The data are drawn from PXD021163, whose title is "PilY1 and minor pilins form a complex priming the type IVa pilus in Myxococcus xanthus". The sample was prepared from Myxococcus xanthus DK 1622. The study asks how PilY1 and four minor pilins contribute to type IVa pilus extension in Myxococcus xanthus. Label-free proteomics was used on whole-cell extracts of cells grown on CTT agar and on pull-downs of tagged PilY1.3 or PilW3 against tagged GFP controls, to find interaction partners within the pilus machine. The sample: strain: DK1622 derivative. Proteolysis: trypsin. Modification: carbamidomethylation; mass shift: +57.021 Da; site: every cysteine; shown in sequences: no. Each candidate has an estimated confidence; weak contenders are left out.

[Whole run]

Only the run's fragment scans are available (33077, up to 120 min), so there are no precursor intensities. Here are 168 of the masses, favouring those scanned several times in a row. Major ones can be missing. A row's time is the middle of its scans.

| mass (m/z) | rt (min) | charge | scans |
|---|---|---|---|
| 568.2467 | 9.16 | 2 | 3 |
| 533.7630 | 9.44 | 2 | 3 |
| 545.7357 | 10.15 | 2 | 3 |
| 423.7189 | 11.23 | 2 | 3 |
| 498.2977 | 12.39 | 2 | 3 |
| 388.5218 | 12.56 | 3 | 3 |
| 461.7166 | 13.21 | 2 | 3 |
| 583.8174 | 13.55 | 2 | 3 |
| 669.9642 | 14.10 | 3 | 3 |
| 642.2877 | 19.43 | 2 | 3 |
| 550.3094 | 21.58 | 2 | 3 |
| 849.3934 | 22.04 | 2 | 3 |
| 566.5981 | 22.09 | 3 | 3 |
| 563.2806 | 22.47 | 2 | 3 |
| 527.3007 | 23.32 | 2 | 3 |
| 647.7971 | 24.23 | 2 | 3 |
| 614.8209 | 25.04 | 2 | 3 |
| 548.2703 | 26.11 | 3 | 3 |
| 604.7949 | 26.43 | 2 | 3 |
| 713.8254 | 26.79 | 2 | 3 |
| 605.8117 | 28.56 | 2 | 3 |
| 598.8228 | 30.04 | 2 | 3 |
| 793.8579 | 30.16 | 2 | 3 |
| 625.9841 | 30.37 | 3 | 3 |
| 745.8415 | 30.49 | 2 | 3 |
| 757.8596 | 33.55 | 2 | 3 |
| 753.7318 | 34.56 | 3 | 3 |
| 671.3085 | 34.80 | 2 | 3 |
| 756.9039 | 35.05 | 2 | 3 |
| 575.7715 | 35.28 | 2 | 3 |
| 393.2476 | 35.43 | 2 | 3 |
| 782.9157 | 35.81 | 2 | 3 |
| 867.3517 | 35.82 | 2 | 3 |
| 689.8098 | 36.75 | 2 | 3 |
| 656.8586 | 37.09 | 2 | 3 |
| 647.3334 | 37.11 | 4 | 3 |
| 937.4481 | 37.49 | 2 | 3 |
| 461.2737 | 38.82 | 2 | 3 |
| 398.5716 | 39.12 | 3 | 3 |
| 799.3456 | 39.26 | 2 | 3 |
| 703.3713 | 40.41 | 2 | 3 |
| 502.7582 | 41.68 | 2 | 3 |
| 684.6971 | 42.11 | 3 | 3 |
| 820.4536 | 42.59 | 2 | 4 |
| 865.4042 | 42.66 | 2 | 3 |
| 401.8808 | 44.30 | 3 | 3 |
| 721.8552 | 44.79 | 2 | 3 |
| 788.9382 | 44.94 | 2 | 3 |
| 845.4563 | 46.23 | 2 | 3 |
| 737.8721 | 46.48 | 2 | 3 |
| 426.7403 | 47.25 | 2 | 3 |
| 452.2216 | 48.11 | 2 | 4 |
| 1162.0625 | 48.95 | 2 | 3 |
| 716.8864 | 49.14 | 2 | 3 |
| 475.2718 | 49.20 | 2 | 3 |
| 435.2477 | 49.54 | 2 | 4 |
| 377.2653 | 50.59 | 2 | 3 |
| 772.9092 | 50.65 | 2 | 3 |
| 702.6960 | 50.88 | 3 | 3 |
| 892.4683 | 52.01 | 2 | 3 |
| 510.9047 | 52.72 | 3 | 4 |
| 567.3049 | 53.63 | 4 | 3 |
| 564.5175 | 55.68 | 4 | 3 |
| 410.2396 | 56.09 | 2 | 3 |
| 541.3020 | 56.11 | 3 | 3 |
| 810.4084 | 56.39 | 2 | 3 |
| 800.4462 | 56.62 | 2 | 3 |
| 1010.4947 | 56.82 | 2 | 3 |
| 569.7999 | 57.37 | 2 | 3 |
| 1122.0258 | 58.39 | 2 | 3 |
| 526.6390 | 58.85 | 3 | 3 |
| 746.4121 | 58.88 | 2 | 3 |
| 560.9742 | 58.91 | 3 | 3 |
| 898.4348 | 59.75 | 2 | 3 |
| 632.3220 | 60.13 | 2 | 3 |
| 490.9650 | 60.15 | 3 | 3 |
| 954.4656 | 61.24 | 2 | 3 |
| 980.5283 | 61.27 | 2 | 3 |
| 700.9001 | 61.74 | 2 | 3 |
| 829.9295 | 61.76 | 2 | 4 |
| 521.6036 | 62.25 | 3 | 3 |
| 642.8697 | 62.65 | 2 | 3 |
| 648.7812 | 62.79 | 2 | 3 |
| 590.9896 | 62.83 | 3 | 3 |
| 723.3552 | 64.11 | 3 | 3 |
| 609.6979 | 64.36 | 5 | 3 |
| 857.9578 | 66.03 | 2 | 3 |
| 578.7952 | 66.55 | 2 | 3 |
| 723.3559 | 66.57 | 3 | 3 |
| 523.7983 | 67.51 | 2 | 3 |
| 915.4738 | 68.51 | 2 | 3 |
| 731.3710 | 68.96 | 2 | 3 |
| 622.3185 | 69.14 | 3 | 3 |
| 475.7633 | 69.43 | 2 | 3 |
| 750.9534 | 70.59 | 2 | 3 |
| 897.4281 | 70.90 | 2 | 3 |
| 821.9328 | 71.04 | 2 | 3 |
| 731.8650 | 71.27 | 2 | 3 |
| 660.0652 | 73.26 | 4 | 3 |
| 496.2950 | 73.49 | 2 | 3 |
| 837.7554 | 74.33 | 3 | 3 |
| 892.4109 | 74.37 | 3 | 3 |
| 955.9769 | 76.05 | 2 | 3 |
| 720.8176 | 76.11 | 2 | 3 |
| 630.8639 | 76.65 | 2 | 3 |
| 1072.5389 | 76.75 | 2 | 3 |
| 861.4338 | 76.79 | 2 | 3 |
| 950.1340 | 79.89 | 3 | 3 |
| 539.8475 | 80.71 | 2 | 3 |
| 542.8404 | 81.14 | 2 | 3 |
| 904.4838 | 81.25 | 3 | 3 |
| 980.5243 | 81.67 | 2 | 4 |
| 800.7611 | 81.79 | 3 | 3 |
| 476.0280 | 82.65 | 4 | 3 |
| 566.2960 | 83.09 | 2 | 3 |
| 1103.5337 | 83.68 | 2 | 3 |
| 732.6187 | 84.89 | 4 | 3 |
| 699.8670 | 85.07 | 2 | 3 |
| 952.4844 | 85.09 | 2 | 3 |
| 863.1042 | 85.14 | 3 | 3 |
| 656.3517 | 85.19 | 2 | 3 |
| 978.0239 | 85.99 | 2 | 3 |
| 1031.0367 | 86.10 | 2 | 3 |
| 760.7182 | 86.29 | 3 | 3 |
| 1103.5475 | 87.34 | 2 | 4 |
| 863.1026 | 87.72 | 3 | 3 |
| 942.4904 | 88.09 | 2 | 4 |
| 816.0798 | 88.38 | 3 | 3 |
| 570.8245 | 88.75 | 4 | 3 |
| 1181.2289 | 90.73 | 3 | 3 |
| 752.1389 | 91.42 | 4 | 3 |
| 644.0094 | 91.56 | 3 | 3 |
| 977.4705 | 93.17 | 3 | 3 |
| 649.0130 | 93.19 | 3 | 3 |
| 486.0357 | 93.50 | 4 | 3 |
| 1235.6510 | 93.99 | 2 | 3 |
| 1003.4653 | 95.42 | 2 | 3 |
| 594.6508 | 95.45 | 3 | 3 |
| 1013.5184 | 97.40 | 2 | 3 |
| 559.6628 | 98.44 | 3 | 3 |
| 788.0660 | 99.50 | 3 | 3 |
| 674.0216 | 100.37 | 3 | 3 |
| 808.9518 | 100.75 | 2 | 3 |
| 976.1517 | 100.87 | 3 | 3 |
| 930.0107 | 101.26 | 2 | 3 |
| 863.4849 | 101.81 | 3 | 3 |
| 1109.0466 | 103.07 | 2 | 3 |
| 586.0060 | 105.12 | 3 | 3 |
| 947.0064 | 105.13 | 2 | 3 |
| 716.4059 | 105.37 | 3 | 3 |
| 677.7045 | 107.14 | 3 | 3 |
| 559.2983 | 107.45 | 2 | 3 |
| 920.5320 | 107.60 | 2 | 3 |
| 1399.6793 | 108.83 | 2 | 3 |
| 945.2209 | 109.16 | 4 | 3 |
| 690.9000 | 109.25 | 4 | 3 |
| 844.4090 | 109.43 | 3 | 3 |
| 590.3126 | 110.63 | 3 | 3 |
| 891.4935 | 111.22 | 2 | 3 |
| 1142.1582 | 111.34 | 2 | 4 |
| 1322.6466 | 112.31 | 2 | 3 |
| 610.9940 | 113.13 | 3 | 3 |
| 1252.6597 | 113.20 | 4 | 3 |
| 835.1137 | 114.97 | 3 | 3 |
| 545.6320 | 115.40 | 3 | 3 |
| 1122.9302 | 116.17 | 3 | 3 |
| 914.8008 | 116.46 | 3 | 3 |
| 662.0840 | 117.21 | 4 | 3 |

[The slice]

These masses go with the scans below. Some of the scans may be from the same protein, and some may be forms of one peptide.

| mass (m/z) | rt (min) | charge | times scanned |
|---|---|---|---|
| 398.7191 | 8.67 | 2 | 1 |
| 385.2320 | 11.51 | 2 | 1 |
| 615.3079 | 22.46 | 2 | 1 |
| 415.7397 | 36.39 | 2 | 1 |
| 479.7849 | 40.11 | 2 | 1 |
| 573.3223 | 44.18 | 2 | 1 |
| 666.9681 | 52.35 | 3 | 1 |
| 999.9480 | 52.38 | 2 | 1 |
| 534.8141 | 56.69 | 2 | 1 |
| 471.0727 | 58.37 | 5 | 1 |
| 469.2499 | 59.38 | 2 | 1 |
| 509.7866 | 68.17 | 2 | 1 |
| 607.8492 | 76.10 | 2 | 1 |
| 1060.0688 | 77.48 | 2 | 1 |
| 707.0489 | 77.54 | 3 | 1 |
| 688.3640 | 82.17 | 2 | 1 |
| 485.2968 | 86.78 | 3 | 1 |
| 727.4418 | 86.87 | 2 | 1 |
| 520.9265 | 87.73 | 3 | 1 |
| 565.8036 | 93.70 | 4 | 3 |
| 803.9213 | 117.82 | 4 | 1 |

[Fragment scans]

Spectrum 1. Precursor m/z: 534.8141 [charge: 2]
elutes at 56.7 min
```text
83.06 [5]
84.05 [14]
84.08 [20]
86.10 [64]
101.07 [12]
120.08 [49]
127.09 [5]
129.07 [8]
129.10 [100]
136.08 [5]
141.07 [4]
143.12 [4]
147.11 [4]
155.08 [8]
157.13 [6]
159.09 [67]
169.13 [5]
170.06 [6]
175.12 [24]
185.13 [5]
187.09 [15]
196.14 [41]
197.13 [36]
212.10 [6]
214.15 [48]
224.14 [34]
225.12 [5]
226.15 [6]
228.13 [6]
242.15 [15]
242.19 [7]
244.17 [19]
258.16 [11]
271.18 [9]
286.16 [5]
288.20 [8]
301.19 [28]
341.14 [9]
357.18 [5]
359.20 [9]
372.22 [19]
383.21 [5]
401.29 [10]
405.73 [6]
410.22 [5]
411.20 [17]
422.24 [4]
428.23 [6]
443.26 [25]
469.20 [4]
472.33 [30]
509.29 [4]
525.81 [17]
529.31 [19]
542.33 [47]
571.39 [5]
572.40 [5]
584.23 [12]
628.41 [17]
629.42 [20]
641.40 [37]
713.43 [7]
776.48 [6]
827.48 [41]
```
Peak assignments:
84.05	imm. Q-NH3
84.08	imm. K-NH3
86.10	imm. L/I
101.07	a1
127.09	internal GP-CO
129.07	internal AG
129.10	y1-H2O
147.11	y1
155.08	internal GP
159.09	imm. W
214.15	a2
224.14	b2-H2O
225.12	b2-NH3
226.15	y2-H2O
242.15	b2
244.17	y2
301.19	y3
372.22	y4
405.73	y8-NH3++
410.22	b3-H2O
411.20	b3-NH3
428.23	b3
443.26	y5
509.29	b4-H2O
525.81	precursor-H2O++
542.33	y6
641.40	y7
827.48	y8
Peptide call: QLWVVAAGPK, 0.99
Protein: 3-hydroxyisobutyrate dehydrogenase family protein (MXAN_4748, Q1D363)
Apparently also in the isolation window: LKPGGEQDFGVAIIR, 3+, precursor 533.97. Ions: y1 175.12, b2 242.19, y2 288.20, y3 401.29, y4 472.33, y5 571.39, y6 628.41

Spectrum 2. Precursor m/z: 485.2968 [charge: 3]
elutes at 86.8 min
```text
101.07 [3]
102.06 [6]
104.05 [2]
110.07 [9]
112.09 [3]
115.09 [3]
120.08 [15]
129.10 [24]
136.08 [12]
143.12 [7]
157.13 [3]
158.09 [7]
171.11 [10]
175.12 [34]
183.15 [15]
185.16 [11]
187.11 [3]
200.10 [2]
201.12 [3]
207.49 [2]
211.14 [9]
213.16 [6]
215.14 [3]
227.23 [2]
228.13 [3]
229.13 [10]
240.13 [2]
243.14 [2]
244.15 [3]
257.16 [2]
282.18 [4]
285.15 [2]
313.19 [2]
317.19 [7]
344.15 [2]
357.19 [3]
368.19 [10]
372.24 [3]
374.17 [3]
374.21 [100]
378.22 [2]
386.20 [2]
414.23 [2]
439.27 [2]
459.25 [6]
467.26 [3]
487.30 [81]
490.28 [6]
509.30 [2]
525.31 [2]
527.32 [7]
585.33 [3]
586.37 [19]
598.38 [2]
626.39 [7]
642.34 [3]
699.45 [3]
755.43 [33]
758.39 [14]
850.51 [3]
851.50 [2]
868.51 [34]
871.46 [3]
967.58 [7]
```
Peak assignments:
102.06	imm. E
112.09	imm. R-NH3
143.12	a2
158.09	y1-NH3
171.11	b2
175.12	y1
185.16	internal LV-CO
200.10	internal GAA
213.16	internal LV
215.14	internal EL-CO
229.13	y2-NH3
243.14	internal EL
244.15	y5++
313.19	internal LGAA
317.19	y3
344.15	internal DVE
357.19	y4-NH3
374.21	y4
378.22	b7++
414.23	internal GLKD
487.30	y5
509.30	b5-H2O
527.32	b5
586.37	y6
626.39	b6
699.45	y7
755.43	b7
850.51	b8-H2O
868.51	b8
967.58	b9
Peptide call: LGLKDVELVLGAAR, 0.99
Protein: 3-hydroxyisobutyrate dehydrogenase family protein (MXAN_4748, Q1D363)

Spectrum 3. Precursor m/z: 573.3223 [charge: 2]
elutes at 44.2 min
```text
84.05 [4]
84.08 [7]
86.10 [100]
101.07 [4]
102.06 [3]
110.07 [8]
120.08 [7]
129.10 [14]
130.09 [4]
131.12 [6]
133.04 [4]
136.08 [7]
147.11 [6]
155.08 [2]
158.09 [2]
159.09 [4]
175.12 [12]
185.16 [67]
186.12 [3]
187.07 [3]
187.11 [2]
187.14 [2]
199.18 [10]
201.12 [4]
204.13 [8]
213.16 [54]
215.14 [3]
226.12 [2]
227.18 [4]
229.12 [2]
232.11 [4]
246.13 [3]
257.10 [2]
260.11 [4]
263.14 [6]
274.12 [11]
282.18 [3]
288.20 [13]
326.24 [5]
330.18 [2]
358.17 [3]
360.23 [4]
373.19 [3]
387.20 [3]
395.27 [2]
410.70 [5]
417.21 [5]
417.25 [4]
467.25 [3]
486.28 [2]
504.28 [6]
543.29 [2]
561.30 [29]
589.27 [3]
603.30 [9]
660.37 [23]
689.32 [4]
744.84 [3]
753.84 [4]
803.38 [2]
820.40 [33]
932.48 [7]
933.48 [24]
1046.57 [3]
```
Peak assignments:
84.08	imm. K-NH3
86.10	imm. L/I
129.10	y1-H2O
130.09	y1-NH3
133.04	imm. C(cam)
147.11	y1
185.16	a2
186.12	y2-H2O
187.11	y2-NH3
199.18	internal LI-CO
204.13	y2
213.16	b2
227.18	internal LI
232.11	internal CV-CO
246.13	internal IC-CO
260.11	internal CV
274.12	internal IC
326.24	b3
360.23	y4
373.19	internal ICV
387.20	internal LIC
410.70	y9++
417.25	y5
467.25	y10++
486.28	b4
504.28	y6
543.29	y7-H2O
561.30	y7
660.37	y8
803.38	y9-NH3
820.40	y9
933.48	y10
1046.57	y11
Peptide call: VLICVGSGGVGK, 0.99
Protein: arsenite-transporting ATPase (agmR, Q1D068)

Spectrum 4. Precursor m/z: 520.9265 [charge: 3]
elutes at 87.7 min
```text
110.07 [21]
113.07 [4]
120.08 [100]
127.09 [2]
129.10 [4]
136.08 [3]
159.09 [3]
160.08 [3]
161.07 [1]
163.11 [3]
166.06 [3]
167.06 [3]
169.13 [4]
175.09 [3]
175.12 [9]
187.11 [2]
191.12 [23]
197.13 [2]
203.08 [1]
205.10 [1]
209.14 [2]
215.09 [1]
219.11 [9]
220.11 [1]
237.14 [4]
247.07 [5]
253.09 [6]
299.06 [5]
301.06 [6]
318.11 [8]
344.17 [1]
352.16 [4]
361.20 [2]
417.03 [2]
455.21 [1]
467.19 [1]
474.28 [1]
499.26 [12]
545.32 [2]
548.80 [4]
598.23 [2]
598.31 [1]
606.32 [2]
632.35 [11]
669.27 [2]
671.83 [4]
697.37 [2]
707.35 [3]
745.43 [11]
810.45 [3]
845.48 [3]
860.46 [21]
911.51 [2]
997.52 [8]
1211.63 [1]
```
Peak assignments:
110.07	imm. H
120.08	imm. F
159.09	imm. W
175.09	internal AM-CO
175.12	y1
191.12	a2
203.08	internal AM
209.14	internal VH-CO
219.11	b2
237.14	internal VH
247.07	internal MD
253.09	internal HD
318.11	internal AMD
344.17	y2-NH3
352.16	internal DVH
361.20	y2
467.19	internal DVHD
474.28	y3
499.26	y8++
545.32	y4
548.80	y9++
606.32	y10++
632.35	y5
671.83	y11++
707.35	y12++
745.43	y6
860.46	y7
997.52	y8
Peptide call: FAMDVHDISALWR, 0.99
Protein: arsenite-transporting ATPase (agmR, Q1D068)

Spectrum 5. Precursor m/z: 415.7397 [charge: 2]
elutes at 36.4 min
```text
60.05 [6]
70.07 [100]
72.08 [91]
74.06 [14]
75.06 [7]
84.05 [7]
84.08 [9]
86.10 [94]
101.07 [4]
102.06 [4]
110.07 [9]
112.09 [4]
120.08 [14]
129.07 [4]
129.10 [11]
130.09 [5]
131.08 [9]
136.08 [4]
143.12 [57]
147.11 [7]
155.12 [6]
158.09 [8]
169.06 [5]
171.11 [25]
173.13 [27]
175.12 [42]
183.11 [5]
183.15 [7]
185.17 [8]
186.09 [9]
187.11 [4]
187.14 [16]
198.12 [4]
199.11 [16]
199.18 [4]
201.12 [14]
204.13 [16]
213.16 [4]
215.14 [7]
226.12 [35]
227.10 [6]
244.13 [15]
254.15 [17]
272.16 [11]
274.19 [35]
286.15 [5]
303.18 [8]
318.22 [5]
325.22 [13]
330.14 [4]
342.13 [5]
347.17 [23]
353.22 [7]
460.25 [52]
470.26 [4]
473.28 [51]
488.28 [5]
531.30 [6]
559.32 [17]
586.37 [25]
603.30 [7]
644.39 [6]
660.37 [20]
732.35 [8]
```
Peak assignments:
72.08	imm. V
74.06	imm. T
86.10	imm. L/I
112.09	imm. R-NH3
143.12	a2
158.09	y1-NH3
171.11	b2
173.13	internal TV-CO
175.12	y1
183.11	internal TV-H2O
185.17	internal VL-CO
187.14	internal LT-CO
201.12	internal TV
213.16	internal VL
215.14	internal LT
254.15	b3-H2O
272.16	b3
330.14	y3-NH3
347.17	y3
353.22	b4-H2O
460.25	y4
559.32	y5
660.37	y6
Peptide call: GLTVLGDR, 0.99
Protein: 3-hydroxyisobutyrate dehydrogenase family protein (MXAN_4748, Q1D363)

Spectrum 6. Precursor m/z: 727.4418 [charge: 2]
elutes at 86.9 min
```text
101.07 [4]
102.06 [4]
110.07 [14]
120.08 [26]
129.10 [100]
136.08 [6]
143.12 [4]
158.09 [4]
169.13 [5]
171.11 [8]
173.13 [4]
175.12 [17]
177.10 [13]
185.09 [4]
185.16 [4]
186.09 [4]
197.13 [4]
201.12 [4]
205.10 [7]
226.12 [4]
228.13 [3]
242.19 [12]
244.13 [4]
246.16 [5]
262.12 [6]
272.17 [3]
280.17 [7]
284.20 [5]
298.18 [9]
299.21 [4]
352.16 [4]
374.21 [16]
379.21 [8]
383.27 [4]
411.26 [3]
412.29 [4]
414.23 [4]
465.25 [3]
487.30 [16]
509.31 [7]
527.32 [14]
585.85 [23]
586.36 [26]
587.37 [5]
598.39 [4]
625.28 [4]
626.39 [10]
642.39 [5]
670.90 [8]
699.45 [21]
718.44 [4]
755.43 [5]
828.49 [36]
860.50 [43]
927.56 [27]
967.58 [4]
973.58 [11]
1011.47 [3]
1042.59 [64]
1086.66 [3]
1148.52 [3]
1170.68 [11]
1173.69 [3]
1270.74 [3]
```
Same neutral mass as scan 2, in a different charge state and at about the same time. The peaks in common include scan 2's b5, b6, b7, b9, y1, y4, y5 and y7.
Peak assignments:
102.06	imm. E
143.12	a2
158.09	y1-NH3
171.11	b2
175.12	y1
242.19	internal LK
244.13	internal KD
246.16	y2
284.20	b3
299.21	internal GLK
374.21	y4
383.27	internal LVLG
412.29	b4
487.30	y5
509.31	b5-H2O
527.32	b5
585.85	y11++
598.39	a6
626.39	b6
670.90	y13++
699.45	y7
718.44	precursor-H2O++
755.43	b7
828.49	y8
927.56	y9
967.58	b9
1042.59	y10
1170.68	y11
Peptide call: LGLKDVELVLGAAR, 0.99
Protein: 3-hydroxyisobutyrate dehydrogenase family protein (MXAN_4748, Q1D363)

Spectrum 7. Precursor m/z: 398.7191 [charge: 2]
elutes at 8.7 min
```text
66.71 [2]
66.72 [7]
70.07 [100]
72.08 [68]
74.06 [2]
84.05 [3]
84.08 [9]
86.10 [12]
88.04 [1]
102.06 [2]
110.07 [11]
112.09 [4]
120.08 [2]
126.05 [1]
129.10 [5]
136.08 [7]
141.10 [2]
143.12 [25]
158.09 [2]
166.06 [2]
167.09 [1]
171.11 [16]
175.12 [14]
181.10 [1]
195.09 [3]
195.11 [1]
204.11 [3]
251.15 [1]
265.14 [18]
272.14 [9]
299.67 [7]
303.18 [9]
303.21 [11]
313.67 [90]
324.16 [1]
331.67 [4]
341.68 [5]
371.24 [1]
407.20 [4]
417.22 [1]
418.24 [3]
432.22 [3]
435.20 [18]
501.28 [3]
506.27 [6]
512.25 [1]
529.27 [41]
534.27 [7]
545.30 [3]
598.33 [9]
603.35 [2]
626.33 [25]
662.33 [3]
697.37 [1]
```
Peak assignments:
70.07	imm. P
72.08	imm. V
84.05	imm. E-H2O
102.06	imm. E
112.09	imm. R-NH3
143.12	a2
158.09	y1-NH3
171.11	b2
175.12	y1
195.11	internal PP
265.14	y4++
303.18	y2
313.67	y5++
324.16	internal PPE
432.22	y3
512.25	y4-NH3
529.27	y4
626.33	y5
697.37	y6
Peptide call: VAPPEQR, 0.99
Protein: arsenite-transporting ATPase (agmR, Q1D068)
Apparently also in the isolation window: RDYVPM[Oxidation]DKR, 3+, precursor 399.20. Ions: b2 272.14, y2 303.21, y3 418.24, b3 435.20, b4 534.27, y5 662.33

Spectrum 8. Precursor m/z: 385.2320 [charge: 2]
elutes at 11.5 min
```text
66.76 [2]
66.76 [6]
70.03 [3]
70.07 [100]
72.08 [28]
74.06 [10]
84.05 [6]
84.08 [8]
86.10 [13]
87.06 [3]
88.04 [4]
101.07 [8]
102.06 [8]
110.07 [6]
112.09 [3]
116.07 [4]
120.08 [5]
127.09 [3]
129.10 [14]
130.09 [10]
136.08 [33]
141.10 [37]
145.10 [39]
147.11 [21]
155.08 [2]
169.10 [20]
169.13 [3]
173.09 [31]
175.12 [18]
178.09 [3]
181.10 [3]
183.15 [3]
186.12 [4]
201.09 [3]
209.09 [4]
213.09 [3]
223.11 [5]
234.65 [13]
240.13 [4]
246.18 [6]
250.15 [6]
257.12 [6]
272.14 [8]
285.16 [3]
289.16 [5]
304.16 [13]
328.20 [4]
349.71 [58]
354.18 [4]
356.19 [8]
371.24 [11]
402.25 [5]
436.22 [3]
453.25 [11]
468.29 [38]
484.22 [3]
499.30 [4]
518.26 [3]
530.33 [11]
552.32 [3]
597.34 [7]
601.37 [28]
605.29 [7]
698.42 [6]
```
Peak assignments:
70.07	imm. P
72.08	imm. V
84.08	imm. K-NH3
87.06	imm. N
129.10	y1-H2O
130.09	y1-NH3
141.10	a2
147.11	y1
169.10	b2
240.13	b3
246.18	y2
257.12	internal AAN
285.16	internal ANV
349.71	y7++
354.18	internal PAAN
356.19	internal AANV
453.25	internal PAANV
530.33	y5
552.32	internal PAANVV
601.37	y6
698.42	y7
Peptide call: APAANVVK, 0.99
Protein: 3-hydroxyisobutyrate dehydrogenase family protein (MXAN_4748, Q1D363)

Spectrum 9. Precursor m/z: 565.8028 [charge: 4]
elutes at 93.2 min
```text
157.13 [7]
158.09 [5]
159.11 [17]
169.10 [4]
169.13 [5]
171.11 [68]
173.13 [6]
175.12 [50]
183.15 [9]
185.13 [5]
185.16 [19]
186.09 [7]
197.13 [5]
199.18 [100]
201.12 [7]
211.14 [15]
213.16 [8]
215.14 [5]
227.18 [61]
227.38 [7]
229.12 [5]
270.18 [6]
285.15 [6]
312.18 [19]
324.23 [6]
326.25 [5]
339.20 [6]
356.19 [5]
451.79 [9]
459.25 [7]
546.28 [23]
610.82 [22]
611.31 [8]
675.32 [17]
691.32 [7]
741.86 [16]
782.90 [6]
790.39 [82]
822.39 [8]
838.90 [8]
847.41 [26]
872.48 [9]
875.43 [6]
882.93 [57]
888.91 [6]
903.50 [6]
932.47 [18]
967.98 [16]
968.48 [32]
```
Peak assignments:
158.09	y1-NH3
171.11	internal VA
175.12	y1
185.16	internal LV-CO
186.09	internal AN
199.18	a2
213.16	internal LV
227.18	b2
270.18	internal VAV
285.15	internal VAN
312.18	y2
326.25	b3
356.19	internal AVAN
459.25	y3
546.28	y4
610.82	y9++
675.32	y5
741.86	y11++
790.39	y12++
822.39	y6
838.90	y13-NH3++
847.41	y13++
882.93	y14++
932.47	y15++
967.98	y16++
968.48	y16++ isotope
Peptide call: LLVAVANPFDRELFESFHR, 0.99
Protein: Type II/IV secretion system protein (MXAN_2658, Q1D8Z6)

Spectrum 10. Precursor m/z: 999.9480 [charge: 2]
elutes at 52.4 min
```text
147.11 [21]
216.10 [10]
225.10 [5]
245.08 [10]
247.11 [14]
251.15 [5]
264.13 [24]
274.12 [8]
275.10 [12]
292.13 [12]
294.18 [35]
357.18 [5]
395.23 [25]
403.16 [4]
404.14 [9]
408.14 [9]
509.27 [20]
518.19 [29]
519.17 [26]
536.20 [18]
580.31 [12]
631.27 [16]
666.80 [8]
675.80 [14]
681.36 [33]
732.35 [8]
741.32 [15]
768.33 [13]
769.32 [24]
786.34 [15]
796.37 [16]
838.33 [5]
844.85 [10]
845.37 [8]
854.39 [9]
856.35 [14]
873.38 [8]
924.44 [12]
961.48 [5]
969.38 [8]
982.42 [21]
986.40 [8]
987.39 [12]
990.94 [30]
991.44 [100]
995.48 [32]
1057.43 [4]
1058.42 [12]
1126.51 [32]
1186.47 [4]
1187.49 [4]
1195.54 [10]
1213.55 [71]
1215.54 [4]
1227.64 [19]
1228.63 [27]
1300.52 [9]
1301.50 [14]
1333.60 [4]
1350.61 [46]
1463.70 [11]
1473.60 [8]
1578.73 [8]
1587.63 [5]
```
Peak assignments:
147.11	y1
216.10	internal NT
225.10	internal HS
245.08	internal ED
251.15	internal LH
264.13	a2
274.12	b2-H2O
275.10	b2-NH3
292.13	b2
294.18	y2
395.23	y3
403.16	b3-H2O
404.14	b3-NH3
408.14	internal YED
509.27	y4
518.19	b4-H2O
519.17	b4-NH3
536.20	b4
580.31	y5
631.27	b5-H2O
666.80	y12-H2O++
675.80	y12++
681.36	y6
732.35	y13++
768.33	b6-H2O
769.32	b6-NH3
786.34	b6
796.37	y7
844.85	b15-NH3++
845.37	y15-H2O++
854.39	y15++
856.35	b7-NH3
873.38	b7
924.44	y8
986.40	b8-H2O
987.39	b8-NH3
990.94	precursor-H2O++
991.44	precursor-NH3++
995.48	y9
1057.43	b9-H2O
1058.42	b9-NH3
1126.51	y10
1186.47	b10-NH3
1195.54	y11-H2O
1213.55	y11
1300.52	b11-H2O
1301.50	b11-NH3
1350.61	y12
1463.70	y13
1473.60	b13-NH3
1578.73	y14
1587.63	b14-NH3
Peptide call: QYEDLHSMAQDTANTFK, 0.99
Protein: Adventurous gliding motility protein AglS (aglS, Q1CX96)

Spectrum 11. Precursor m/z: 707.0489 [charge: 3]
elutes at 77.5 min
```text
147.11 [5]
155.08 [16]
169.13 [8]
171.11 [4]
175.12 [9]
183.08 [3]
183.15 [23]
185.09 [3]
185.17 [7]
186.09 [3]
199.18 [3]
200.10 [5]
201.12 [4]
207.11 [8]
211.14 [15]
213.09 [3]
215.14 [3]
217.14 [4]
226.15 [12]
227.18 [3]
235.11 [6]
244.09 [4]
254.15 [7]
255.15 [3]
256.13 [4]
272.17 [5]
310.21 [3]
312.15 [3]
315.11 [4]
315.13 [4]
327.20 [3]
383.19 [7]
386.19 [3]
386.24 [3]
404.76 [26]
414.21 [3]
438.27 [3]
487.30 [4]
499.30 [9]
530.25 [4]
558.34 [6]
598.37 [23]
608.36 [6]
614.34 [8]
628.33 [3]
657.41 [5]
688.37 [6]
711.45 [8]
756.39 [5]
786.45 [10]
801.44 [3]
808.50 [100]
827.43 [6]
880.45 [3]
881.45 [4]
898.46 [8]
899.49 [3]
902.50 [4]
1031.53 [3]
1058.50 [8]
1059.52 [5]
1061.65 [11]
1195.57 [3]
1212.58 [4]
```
Peak assignments:
155.08	internal PG
171.11	internal GI
175.12	y1
183.15	internal PI-CO
200.10	internal QA
211.14	internal PI
244.09	internal DQ
254.15	b3-H2O
255.15	y2-NH3
272.17	y2
310.21	internal VPI
315.11	internal CPG
327.20	internal VQV
404.76	y7++
438.27	internal PIVQ
499.30	y4
598.37	y5
628.33	b6
711.45	y6
756.39	b7
808.50	y7
827.43	b8
880.45	b9-H2O
898.46	b9
1058.50	b10
1061.65	y10
Peptide call: TGIDQLQAACPGVPIVQVPR, 0.99
Protein: arsenite-transporting ATPase (agmR, Q1D068)

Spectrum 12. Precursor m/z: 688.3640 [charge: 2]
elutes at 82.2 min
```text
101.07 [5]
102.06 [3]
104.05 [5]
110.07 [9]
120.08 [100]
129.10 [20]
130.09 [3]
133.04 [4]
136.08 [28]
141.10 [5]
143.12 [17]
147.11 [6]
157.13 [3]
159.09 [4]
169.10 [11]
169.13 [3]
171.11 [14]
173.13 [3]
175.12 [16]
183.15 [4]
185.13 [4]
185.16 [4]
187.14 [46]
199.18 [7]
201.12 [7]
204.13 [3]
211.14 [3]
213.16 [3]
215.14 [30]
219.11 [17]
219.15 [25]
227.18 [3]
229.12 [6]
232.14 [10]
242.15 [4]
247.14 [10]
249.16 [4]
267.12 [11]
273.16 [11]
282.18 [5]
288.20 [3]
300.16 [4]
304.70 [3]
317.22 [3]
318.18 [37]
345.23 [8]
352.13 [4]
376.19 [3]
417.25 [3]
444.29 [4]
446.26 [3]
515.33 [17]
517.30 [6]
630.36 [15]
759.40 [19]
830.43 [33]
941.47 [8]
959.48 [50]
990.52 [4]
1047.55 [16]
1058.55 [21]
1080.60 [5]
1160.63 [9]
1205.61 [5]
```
Peak assignments:
102.06	imm. E
120.08	imm. F
143.12	a2
171.11	b2
175.12	y1
185.16	internal VL-CO
201.12	internal VE-CO
213.16	internal VL
219.15	internal FV-CO
229.12	internal VE
232.14	y2
247.14	internal FV
300.16	internal VEA
318.18	b3
345.23	y3
376.19	internal FVE
417.25	b4
444.29	y4
515.33	y5
630.36	y6
759.40	y7
830.43	y8
941.47	y9-H2O
959.48	y9
1058.55	y10
1205.61	y11
Peptide call: GLFVEAEDAVLGR, 0.99
Protein: Alpha-methylacyl-CoA racemase (MXAN_2964, Q1D850)
Apparently also in the isolation window: TLLGCSLLAEGLK, 2+, precursor 687.89. Ions: y1 147.11, b2 215.14, y3 317.22, y4 446.26, y5 517.30, y9 990.52, y10 1047.55, y11 1160.63

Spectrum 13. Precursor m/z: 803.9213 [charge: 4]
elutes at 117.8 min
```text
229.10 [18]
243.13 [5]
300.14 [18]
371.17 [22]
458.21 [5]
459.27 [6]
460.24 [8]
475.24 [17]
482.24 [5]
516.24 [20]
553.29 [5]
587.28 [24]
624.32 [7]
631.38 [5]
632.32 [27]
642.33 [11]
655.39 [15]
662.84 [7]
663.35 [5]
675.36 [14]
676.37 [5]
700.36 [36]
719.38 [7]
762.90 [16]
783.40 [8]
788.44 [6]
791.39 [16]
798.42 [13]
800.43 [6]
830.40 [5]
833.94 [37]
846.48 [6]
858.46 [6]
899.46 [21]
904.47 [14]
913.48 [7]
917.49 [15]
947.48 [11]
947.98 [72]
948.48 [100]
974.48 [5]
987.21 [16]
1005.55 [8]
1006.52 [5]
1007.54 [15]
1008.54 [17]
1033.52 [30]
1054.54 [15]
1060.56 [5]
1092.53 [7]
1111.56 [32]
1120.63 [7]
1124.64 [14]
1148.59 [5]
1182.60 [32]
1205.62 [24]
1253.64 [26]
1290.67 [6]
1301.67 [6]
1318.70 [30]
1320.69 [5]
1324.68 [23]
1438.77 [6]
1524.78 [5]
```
Peak assignments:
229.10	internal PM
243.13	internal EL
300.14	internal PMA
371.17	internal PMAA
458.21	internal PMAAS
475.24	y3
632.32	y18+++
662.84	y12++
675.36	y5
719.38	y13++
762.90	y14++
788.44	y6
798.42	y15++
833.94	y16++
846.48	b8
899.46	y17++
913.48	b28+++
917.49	y7
947.98	y18++
948.48	y18++ isotope
1054.54	y8
1111.56	y9
1148.59	b11
1182.60	y10
1205.62	b12
1253.64	y11
1301.67	b13-NH3
1318.70	b13
1324.68	y12
1524.78	y14
Peptide call: MKVGFIGLGNMGLPMAASLAAAGHELTVWNR, 0.99
Protein: 3-hydroxyisobutyrate dehydrogenase family protein (MXAN_4748, Q1D363)

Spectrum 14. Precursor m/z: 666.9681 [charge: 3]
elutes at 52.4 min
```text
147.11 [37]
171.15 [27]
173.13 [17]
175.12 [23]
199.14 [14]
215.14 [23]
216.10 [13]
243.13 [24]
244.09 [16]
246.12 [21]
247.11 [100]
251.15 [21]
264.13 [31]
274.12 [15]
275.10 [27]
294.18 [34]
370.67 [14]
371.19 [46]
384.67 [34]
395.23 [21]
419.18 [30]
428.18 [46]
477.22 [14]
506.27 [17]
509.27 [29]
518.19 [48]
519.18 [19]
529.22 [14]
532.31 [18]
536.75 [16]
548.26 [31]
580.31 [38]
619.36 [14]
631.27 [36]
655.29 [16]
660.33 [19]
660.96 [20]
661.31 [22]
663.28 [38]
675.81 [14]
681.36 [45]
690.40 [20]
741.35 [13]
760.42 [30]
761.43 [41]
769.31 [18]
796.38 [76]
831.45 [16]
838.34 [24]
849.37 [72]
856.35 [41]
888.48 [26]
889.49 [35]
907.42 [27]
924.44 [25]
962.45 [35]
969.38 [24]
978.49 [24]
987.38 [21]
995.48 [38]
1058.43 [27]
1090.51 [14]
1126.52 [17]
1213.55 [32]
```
Same neutral mass as scan 10, in a different charge state and at about the same time. The peaks in common include that scan's y5, y6, y7, y8, y9, y10, y11 and y12++.
Peak assignments:
147.11	y1
216.10	internal NT
244.09	internal QD
251.15	internal LH
264.13	a2
274.12	b2-H2O
275.10	b2-NH3
294.18	y2
384.67	b6-H2O++
395.23	y3
428.18	b7-H2O++
509.27	y4
518.19	b4-H2O
529.22	b9-H2O++
580.31	y5
631.27	b5-H2O
660.96	precursor-H2O+++
675.81	y12++
681.36	y6
769.31	b6-NH3
796.38	y7
856.35	b7-NH3
907.42	y8-NH3
924.44	y8
987.38	b8-NH3
995.48	y9
1058.43	b9-NH3
1126.52	y10
1213.55	y11
Peptide call: QYEDLHSMAQDTANTFK, 0.99
Protein: Adventurous gliding motility protein AglS (aglS, Q1CX96)
Apparently also in the isolation window: LEQLWDACAAR, 2+, precursor 666.82. Ions: y1 175.12, b2 243.13, b3 371.19, y5 548.26, y6 663.28, y7 849.37, y8 962.45, y9 1090.51

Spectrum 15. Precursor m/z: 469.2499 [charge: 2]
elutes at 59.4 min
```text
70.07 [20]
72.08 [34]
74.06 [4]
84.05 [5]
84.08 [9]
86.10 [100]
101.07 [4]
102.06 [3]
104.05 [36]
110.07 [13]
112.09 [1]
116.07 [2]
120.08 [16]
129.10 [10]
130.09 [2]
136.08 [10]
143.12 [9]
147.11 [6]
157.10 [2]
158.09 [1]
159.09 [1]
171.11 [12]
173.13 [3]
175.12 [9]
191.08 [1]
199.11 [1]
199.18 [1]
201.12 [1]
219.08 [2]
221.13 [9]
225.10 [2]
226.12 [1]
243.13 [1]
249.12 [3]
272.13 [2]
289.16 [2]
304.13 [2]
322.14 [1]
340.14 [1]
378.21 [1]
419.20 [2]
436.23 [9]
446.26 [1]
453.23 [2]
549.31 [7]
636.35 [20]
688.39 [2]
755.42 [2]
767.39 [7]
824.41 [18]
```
Peak assignments:
86.10	imm. L/I
104.05	imm. M
112.09	imm. R-NH3
120.08	imm. F
143.12	a2
158.09	y1-NH3
171.11	b2
173.13	internal SL-CO
175.12	y1
191.08	internal MS-CO
201.12	internal SL
219.08	internal MS
272.13	y2-NH3
289.16	y2
419.20	y3-NH3
436.23	y3
549.31	y4
636.35	y5
767.39	y6
824.41	y7
Peptide call: LGMSLFNR, 0.99
Protein: arsenite-transporting ATPase (agmR, Q1D068)

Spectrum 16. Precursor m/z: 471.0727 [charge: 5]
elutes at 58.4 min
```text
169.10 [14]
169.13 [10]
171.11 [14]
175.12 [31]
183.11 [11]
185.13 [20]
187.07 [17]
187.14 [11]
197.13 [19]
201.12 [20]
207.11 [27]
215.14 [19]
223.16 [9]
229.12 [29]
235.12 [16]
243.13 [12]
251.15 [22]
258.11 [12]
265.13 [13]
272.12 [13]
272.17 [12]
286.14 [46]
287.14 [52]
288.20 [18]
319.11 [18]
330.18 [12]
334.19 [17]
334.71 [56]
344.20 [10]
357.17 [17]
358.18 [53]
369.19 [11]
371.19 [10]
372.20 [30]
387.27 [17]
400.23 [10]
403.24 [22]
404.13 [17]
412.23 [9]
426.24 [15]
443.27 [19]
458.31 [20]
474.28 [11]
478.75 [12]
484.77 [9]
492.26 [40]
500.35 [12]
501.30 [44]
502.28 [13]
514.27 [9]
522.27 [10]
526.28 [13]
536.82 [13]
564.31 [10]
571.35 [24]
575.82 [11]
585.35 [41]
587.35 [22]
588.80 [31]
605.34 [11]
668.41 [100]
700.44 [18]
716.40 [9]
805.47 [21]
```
Peak assignments:
175.12	y1
201.12	a2
229.12	b2
272.12	internal DGV
286.14	b3
334.19	internal HPV
334.71	y6++
403.24	y7++
484.77	b9++
501.30	y9++
502.28	internal PAPVH
526.28	b10-H2O++
536.82	y10++
571.35	y5
585.35	y11++
668.41	y6
805.47	y7
Peptide call: IDGVLHPVHTLPAPVHPPIVSR, 0.90
Protein: Type II/IV secretion system protein (MXAN_2658, Q1D8Z6)

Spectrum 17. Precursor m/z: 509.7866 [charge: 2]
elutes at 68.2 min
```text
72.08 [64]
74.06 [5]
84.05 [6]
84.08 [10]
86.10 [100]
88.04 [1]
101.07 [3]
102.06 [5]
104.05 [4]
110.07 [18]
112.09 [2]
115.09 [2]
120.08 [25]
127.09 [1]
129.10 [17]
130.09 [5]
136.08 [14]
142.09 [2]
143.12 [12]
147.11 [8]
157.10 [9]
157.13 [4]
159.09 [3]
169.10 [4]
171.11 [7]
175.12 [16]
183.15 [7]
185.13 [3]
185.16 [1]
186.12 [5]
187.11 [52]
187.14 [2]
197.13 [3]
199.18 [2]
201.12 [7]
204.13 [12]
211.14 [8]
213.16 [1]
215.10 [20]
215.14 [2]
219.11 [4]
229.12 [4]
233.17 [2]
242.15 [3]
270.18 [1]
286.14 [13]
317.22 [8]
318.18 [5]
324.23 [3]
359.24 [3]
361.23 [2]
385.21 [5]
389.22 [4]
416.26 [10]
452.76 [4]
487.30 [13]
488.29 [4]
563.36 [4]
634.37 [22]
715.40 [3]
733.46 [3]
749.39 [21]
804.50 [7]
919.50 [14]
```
Peak assignments:
72.08	imm. V
86.10	imm. L/I
88.04	imm. D
112.09	imm. R-NH3
120.08	imm. F
129.10	a2
143.12	internal GL-CO
157.10	b2
157.13	internal AL-CO
171.11	internal GL
175.12	y1
185.13	internal AL
201.12	internal LD-CO
219.11	internal FA
229.12	internal LD
242.15	internal GAL
270.18	b3
286.14	internal GLD
359.24	y3
385.21	b4
416.26	y4
487.30	y5
634.37	y6
749.39	y7
919.50	y9
Peptide call: VGLDFAGALR, 0.99
Protein: Type II/IV secretion system protein (MXAN_2658, Q1D8Z6)

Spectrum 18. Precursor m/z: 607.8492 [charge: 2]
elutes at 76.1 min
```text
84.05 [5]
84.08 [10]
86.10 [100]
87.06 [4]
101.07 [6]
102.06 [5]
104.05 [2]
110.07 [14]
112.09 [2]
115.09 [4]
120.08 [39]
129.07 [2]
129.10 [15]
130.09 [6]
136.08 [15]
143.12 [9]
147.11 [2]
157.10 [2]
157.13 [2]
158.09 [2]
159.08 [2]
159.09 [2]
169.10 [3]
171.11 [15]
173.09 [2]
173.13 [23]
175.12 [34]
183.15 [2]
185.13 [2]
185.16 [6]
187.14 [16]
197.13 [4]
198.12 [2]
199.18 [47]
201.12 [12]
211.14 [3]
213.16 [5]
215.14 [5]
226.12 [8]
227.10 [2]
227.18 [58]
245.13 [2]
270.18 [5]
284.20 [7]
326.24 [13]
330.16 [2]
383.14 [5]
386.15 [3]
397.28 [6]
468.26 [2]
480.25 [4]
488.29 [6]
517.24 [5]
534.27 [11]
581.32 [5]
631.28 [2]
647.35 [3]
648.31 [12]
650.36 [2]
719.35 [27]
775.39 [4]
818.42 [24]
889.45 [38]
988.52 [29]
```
Against scan 9, the neutral mass is about 1045.50 Da lighter. Shared peaks include scan 9's b2, b3 and y1.
Peak assignments:
86.10	imm. L/I
87.06	imm. N
112.09	imm. R-NH3
120.08	imm. F
143.12	internal VA-CO
158.09	y1-NH3
171.11	internal VA
175.12	y1
185.16	internal LV-CO
199.18	a2
213.16	internal LV
227.18	b2
245.13	internal PF
270.18	internal VAV
284.20	internal LVA
326.24	b3
397.28	b4
517.24	y4-NH3
534.27	y4
631.28	y5-NH3
648.31	y5
719.35	y6
818.42	y7
889.45	y8
988.52	y9
Peptide call: LLVAVANPFDR, 0.99
Protein: Type II/IV secretion system protein (MXAN_2658, Q1D8Z6)

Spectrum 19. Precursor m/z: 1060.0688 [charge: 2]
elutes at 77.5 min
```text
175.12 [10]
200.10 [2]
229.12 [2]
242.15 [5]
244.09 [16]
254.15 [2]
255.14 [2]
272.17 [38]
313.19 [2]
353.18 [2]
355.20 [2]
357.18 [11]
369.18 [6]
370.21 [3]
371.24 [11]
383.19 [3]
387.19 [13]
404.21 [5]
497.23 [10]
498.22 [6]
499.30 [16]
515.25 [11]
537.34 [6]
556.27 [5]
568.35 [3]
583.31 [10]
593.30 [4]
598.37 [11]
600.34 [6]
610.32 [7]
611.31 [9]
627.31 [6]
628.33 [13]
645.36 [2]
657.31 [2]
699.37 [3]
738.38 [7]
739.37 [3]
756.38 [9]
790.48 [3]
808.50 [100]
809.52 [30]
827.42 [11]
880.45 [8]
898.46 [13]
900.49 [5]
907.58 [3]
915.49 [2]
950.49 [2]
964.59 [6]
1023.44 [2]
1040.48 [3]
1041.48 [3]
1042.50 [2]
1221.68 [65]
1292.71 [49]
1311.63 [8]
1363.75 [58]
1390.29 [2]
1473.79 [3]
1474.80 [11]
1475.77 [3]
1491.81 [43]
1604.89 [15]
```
Same neutral mass as scan 11, in a different charge state and at about the same time. The peaks in common include scan 11's b7, b8, b9, y1, y2, y4, y5 and y7.
Peak assignments:
175.12	y1
200.10	internal QA
229.12	internal ID
242.15	internal QL
244.09	internal DQ
254.15	b3-H2O
255.14	y2-NH3
272.17	y2
313.19	internal LQA
357.18	internal IDQ
369.18	b4-H2O
370.21	internal QLQ
371.24	y3
387.19	b4
497.23	b5-H2O
498.22	b5-NH3
499.30	y4
515.25	b5
537.34	internal PIVQV
598.37	y5
600.34	a6
610.32	b6-H2O
611.31	b6-NH3
628.33	b6
738.38	b7-H2O
739.37	b7-NH3
756.38	b7
808.50	y7
827.42	b8
880.45	b9-H2O
898.46	b9
907.58	y8
915.49	y17-H2O++
964.59	y9
1040.48	b10-H2O
1041.48	b10-NH3
1221.68	y11
1292.71	y12
1311.63	b13
1363.75	y13
1474.80	y14-NH3
1491.81	y14
1604.89	y15
Peptide call: TGIDQLQAACPGVPIVQVPR, 0.99
Protein: arsenite-transporting ATPase (agmR, Q1D068)

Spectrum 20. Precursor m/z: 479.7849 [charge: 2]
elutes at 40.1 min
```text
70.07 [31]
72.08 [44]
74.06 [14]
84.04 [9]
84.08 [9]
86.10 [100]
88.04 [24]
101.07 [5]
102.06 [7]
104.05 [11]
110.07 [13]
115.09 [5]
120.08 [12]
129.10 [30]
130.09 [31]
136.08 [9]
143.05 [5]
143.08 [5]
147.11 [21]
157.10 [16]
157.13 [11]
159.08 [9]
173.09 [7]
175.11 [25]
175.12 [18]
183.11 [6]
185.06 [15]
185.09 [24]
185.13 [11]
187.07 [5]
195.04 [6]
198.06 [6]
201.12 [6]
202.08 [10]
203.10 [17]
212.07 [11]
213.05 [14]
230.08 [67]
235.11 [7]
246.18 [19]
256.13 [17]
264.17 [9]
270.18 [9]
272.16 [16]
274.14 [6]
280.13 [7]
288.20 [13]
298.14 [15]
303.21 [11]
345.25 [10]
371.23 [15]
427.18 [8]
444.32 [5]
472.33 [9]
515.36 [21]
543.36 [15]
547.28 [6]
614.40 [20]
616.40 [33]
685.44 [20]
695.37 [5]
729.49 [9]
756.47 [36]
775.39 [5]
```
Peak assignments:
74.06	a1
86.10	imm. L/I
175.11	a2
175.12	y1
185.09	b2-H2O
203.10	b2
256.13	b3-H2O
274.14	b3
288.20	y2
472.33	y4
543.36	y5
614.40	y6
685.44	y7
756.47	y8
Peptide call: TTAAAALALR, 0.90
Protein: arsenite-transporting ATPase (agmR, Q1D068)
Apparently also in the isolation window: DNITAVVVK, 2+, precursor 479.78. Ions: y1 147.11, b2 230.08, y2 246.18, y3 345.25, y4 444.32, y5 515.36, y6 616.40, y7 729.49

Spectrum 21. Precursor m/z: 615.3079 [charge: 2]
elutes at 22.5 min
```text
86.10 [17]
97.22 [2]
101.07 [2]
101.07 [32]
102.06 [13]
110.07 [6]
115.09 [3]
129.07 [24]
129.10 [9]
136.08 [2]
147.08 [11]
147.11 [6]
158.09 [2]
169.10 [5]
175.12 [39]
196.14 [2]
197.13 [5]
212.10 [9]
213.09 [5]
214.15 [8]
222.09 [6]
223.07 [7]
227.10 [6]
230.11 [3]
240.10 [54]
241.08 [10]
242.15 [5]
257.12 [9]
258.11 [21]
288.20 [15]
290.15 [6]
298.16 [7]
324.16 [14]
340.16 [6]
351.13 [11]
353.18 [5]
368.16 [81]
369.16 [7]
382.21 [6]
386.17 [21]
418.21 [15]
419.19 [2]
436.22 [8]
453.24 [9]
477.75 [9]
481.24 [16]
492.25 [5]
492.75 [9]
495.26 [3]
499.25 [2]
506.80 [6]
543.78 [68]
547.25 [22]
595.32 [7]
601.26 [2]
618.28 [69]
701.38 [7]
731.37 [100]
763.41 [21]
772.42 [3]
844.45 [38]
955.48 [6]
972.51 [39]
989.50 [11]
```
Peak assignments:
86.10	imm. L/I
101.07	imm. Q
102.06	a1
158.09	y1-NH3
175.12	y1
214.15	internal QI-CO
230.11	a2
240.10	b2-H2O
241.08	b2-NH3
242.15	internal QI
257.12	internal QQ
258.11	b2
290.15	y2
368.16	b3-H2O
386.17	b3
418.21	y3
477.75	y8-H2O++
481.24	b4-H2O
499.25	b4
547.25	y4
601.26	y5-NH3
618.28	y5
731.37	y6
844.45	y7
955.48	y8-NH3
972.51	y8
Peptide call: EQQILAEQDR, 0.99
Protein: arsenite-transporting ATPase (agmR, Q1D068)

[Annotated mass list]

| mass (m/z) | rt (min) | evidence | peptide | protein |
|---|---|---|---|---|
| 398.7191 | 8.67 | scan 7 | VAPPEQR | agmR |
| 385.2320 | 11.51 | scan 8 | APAANVVK | 3-hydroxyisobutyrate dehydrogenase family protein (Q1D363) |
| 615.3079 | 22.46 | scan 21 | EQQILAEQDR | agmR |
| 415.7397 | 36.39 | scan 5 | GLTVLGDR | 3-hydroxyisobutyrate dehydrogenase family protein (Q1D363) |
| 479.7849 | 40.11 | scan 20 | TTAAAALALR | agmR |
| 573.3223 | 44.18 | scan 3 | VLICVGSGGVGK | agmR |
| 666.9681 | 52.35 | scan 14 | QYEDLHSMAQDTANTFK | aglS |
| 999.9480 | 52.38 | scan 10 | QYEDLHSMAQDTANTFK | aglS |
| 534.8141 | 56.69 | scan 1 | QLWVVAAGPK | 3-hydroxyisobutyrate dehydrogenase family protein (Q1D363) |
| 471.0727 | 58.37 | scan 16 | IDGVLHPVHTLPAPVHPPIVSR | Type II/IV secretion system protein (Q1D8Z6) |
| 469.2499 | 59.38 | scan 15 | LGMSLFNR | agmR |
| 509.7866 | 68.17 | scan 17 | VGLDFAGALR | Type II/IV secretion system protein (Q1D8Z6) |
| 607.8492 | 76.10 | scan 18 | LLVAVANPFDR | Type II/IV secretion system protein (Q1D8Z6) |
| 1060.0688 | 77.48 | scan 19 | TGIDQLQAACPGVPIVQVPR | agmR |
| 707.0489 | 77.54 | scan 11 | TGIDQLQAACPGVPIVQVPR | agmR |
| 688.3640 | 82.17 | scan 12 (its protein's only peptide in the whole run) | GLFVEAEDAVLGR | Alpha-methylacyl-CoA racemase (Q1D850) (rests on one peptide) |
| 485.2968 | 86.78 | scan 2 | LGLKDVELVLGAAR | 3-hydroxyisobutyrate dehydrogenase family protein (Q1D363) |
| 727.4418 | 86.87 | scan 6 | LGLKDVELVLGAAR | 3-hydroxyisobutyrate dehydrogenase family protein (Q1D363) |
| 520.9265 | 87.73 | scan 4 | FAMDVHDISALWR | agmR |
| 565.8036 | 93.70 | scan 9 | LLVAVANPFDRELFESFHR | Type II/IV secretion system protein (Q1D8Z6) |
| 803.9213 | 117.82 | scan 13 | MKVGFIGLGNMGLPMAASLAAAGHELTVWNR | 3-hydroxyisobutyrate dehydrogenase family protein (Q1D363) |

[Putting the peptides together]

- Scans 1, 2, 5, 6, 8 and 13: 5 peptides of 3-hydroxyisobutyrate dehydrogenase family protein (MXAN_4748, Q1D363). These scans cover residues 1-31, 131-140, 156-171 and 237-250 of its 296 residues.
- Scans 3, 4, 7, 11, 15, 19, 20 and 21: 7 peptides of arsenite-transporting ATPase (agmR, Q1D068). These scans cover residues 15-36, 105-111, 193-200 and 317-359 of its 371 residues.
- Scans 9, 16, 17 and 18: 4 peptides of Type II/IV secretion system protein (MXAN_2658, Q1D8Z6). These scans cover residues 147-165, 266-287 and 420-429 of its 615 residues.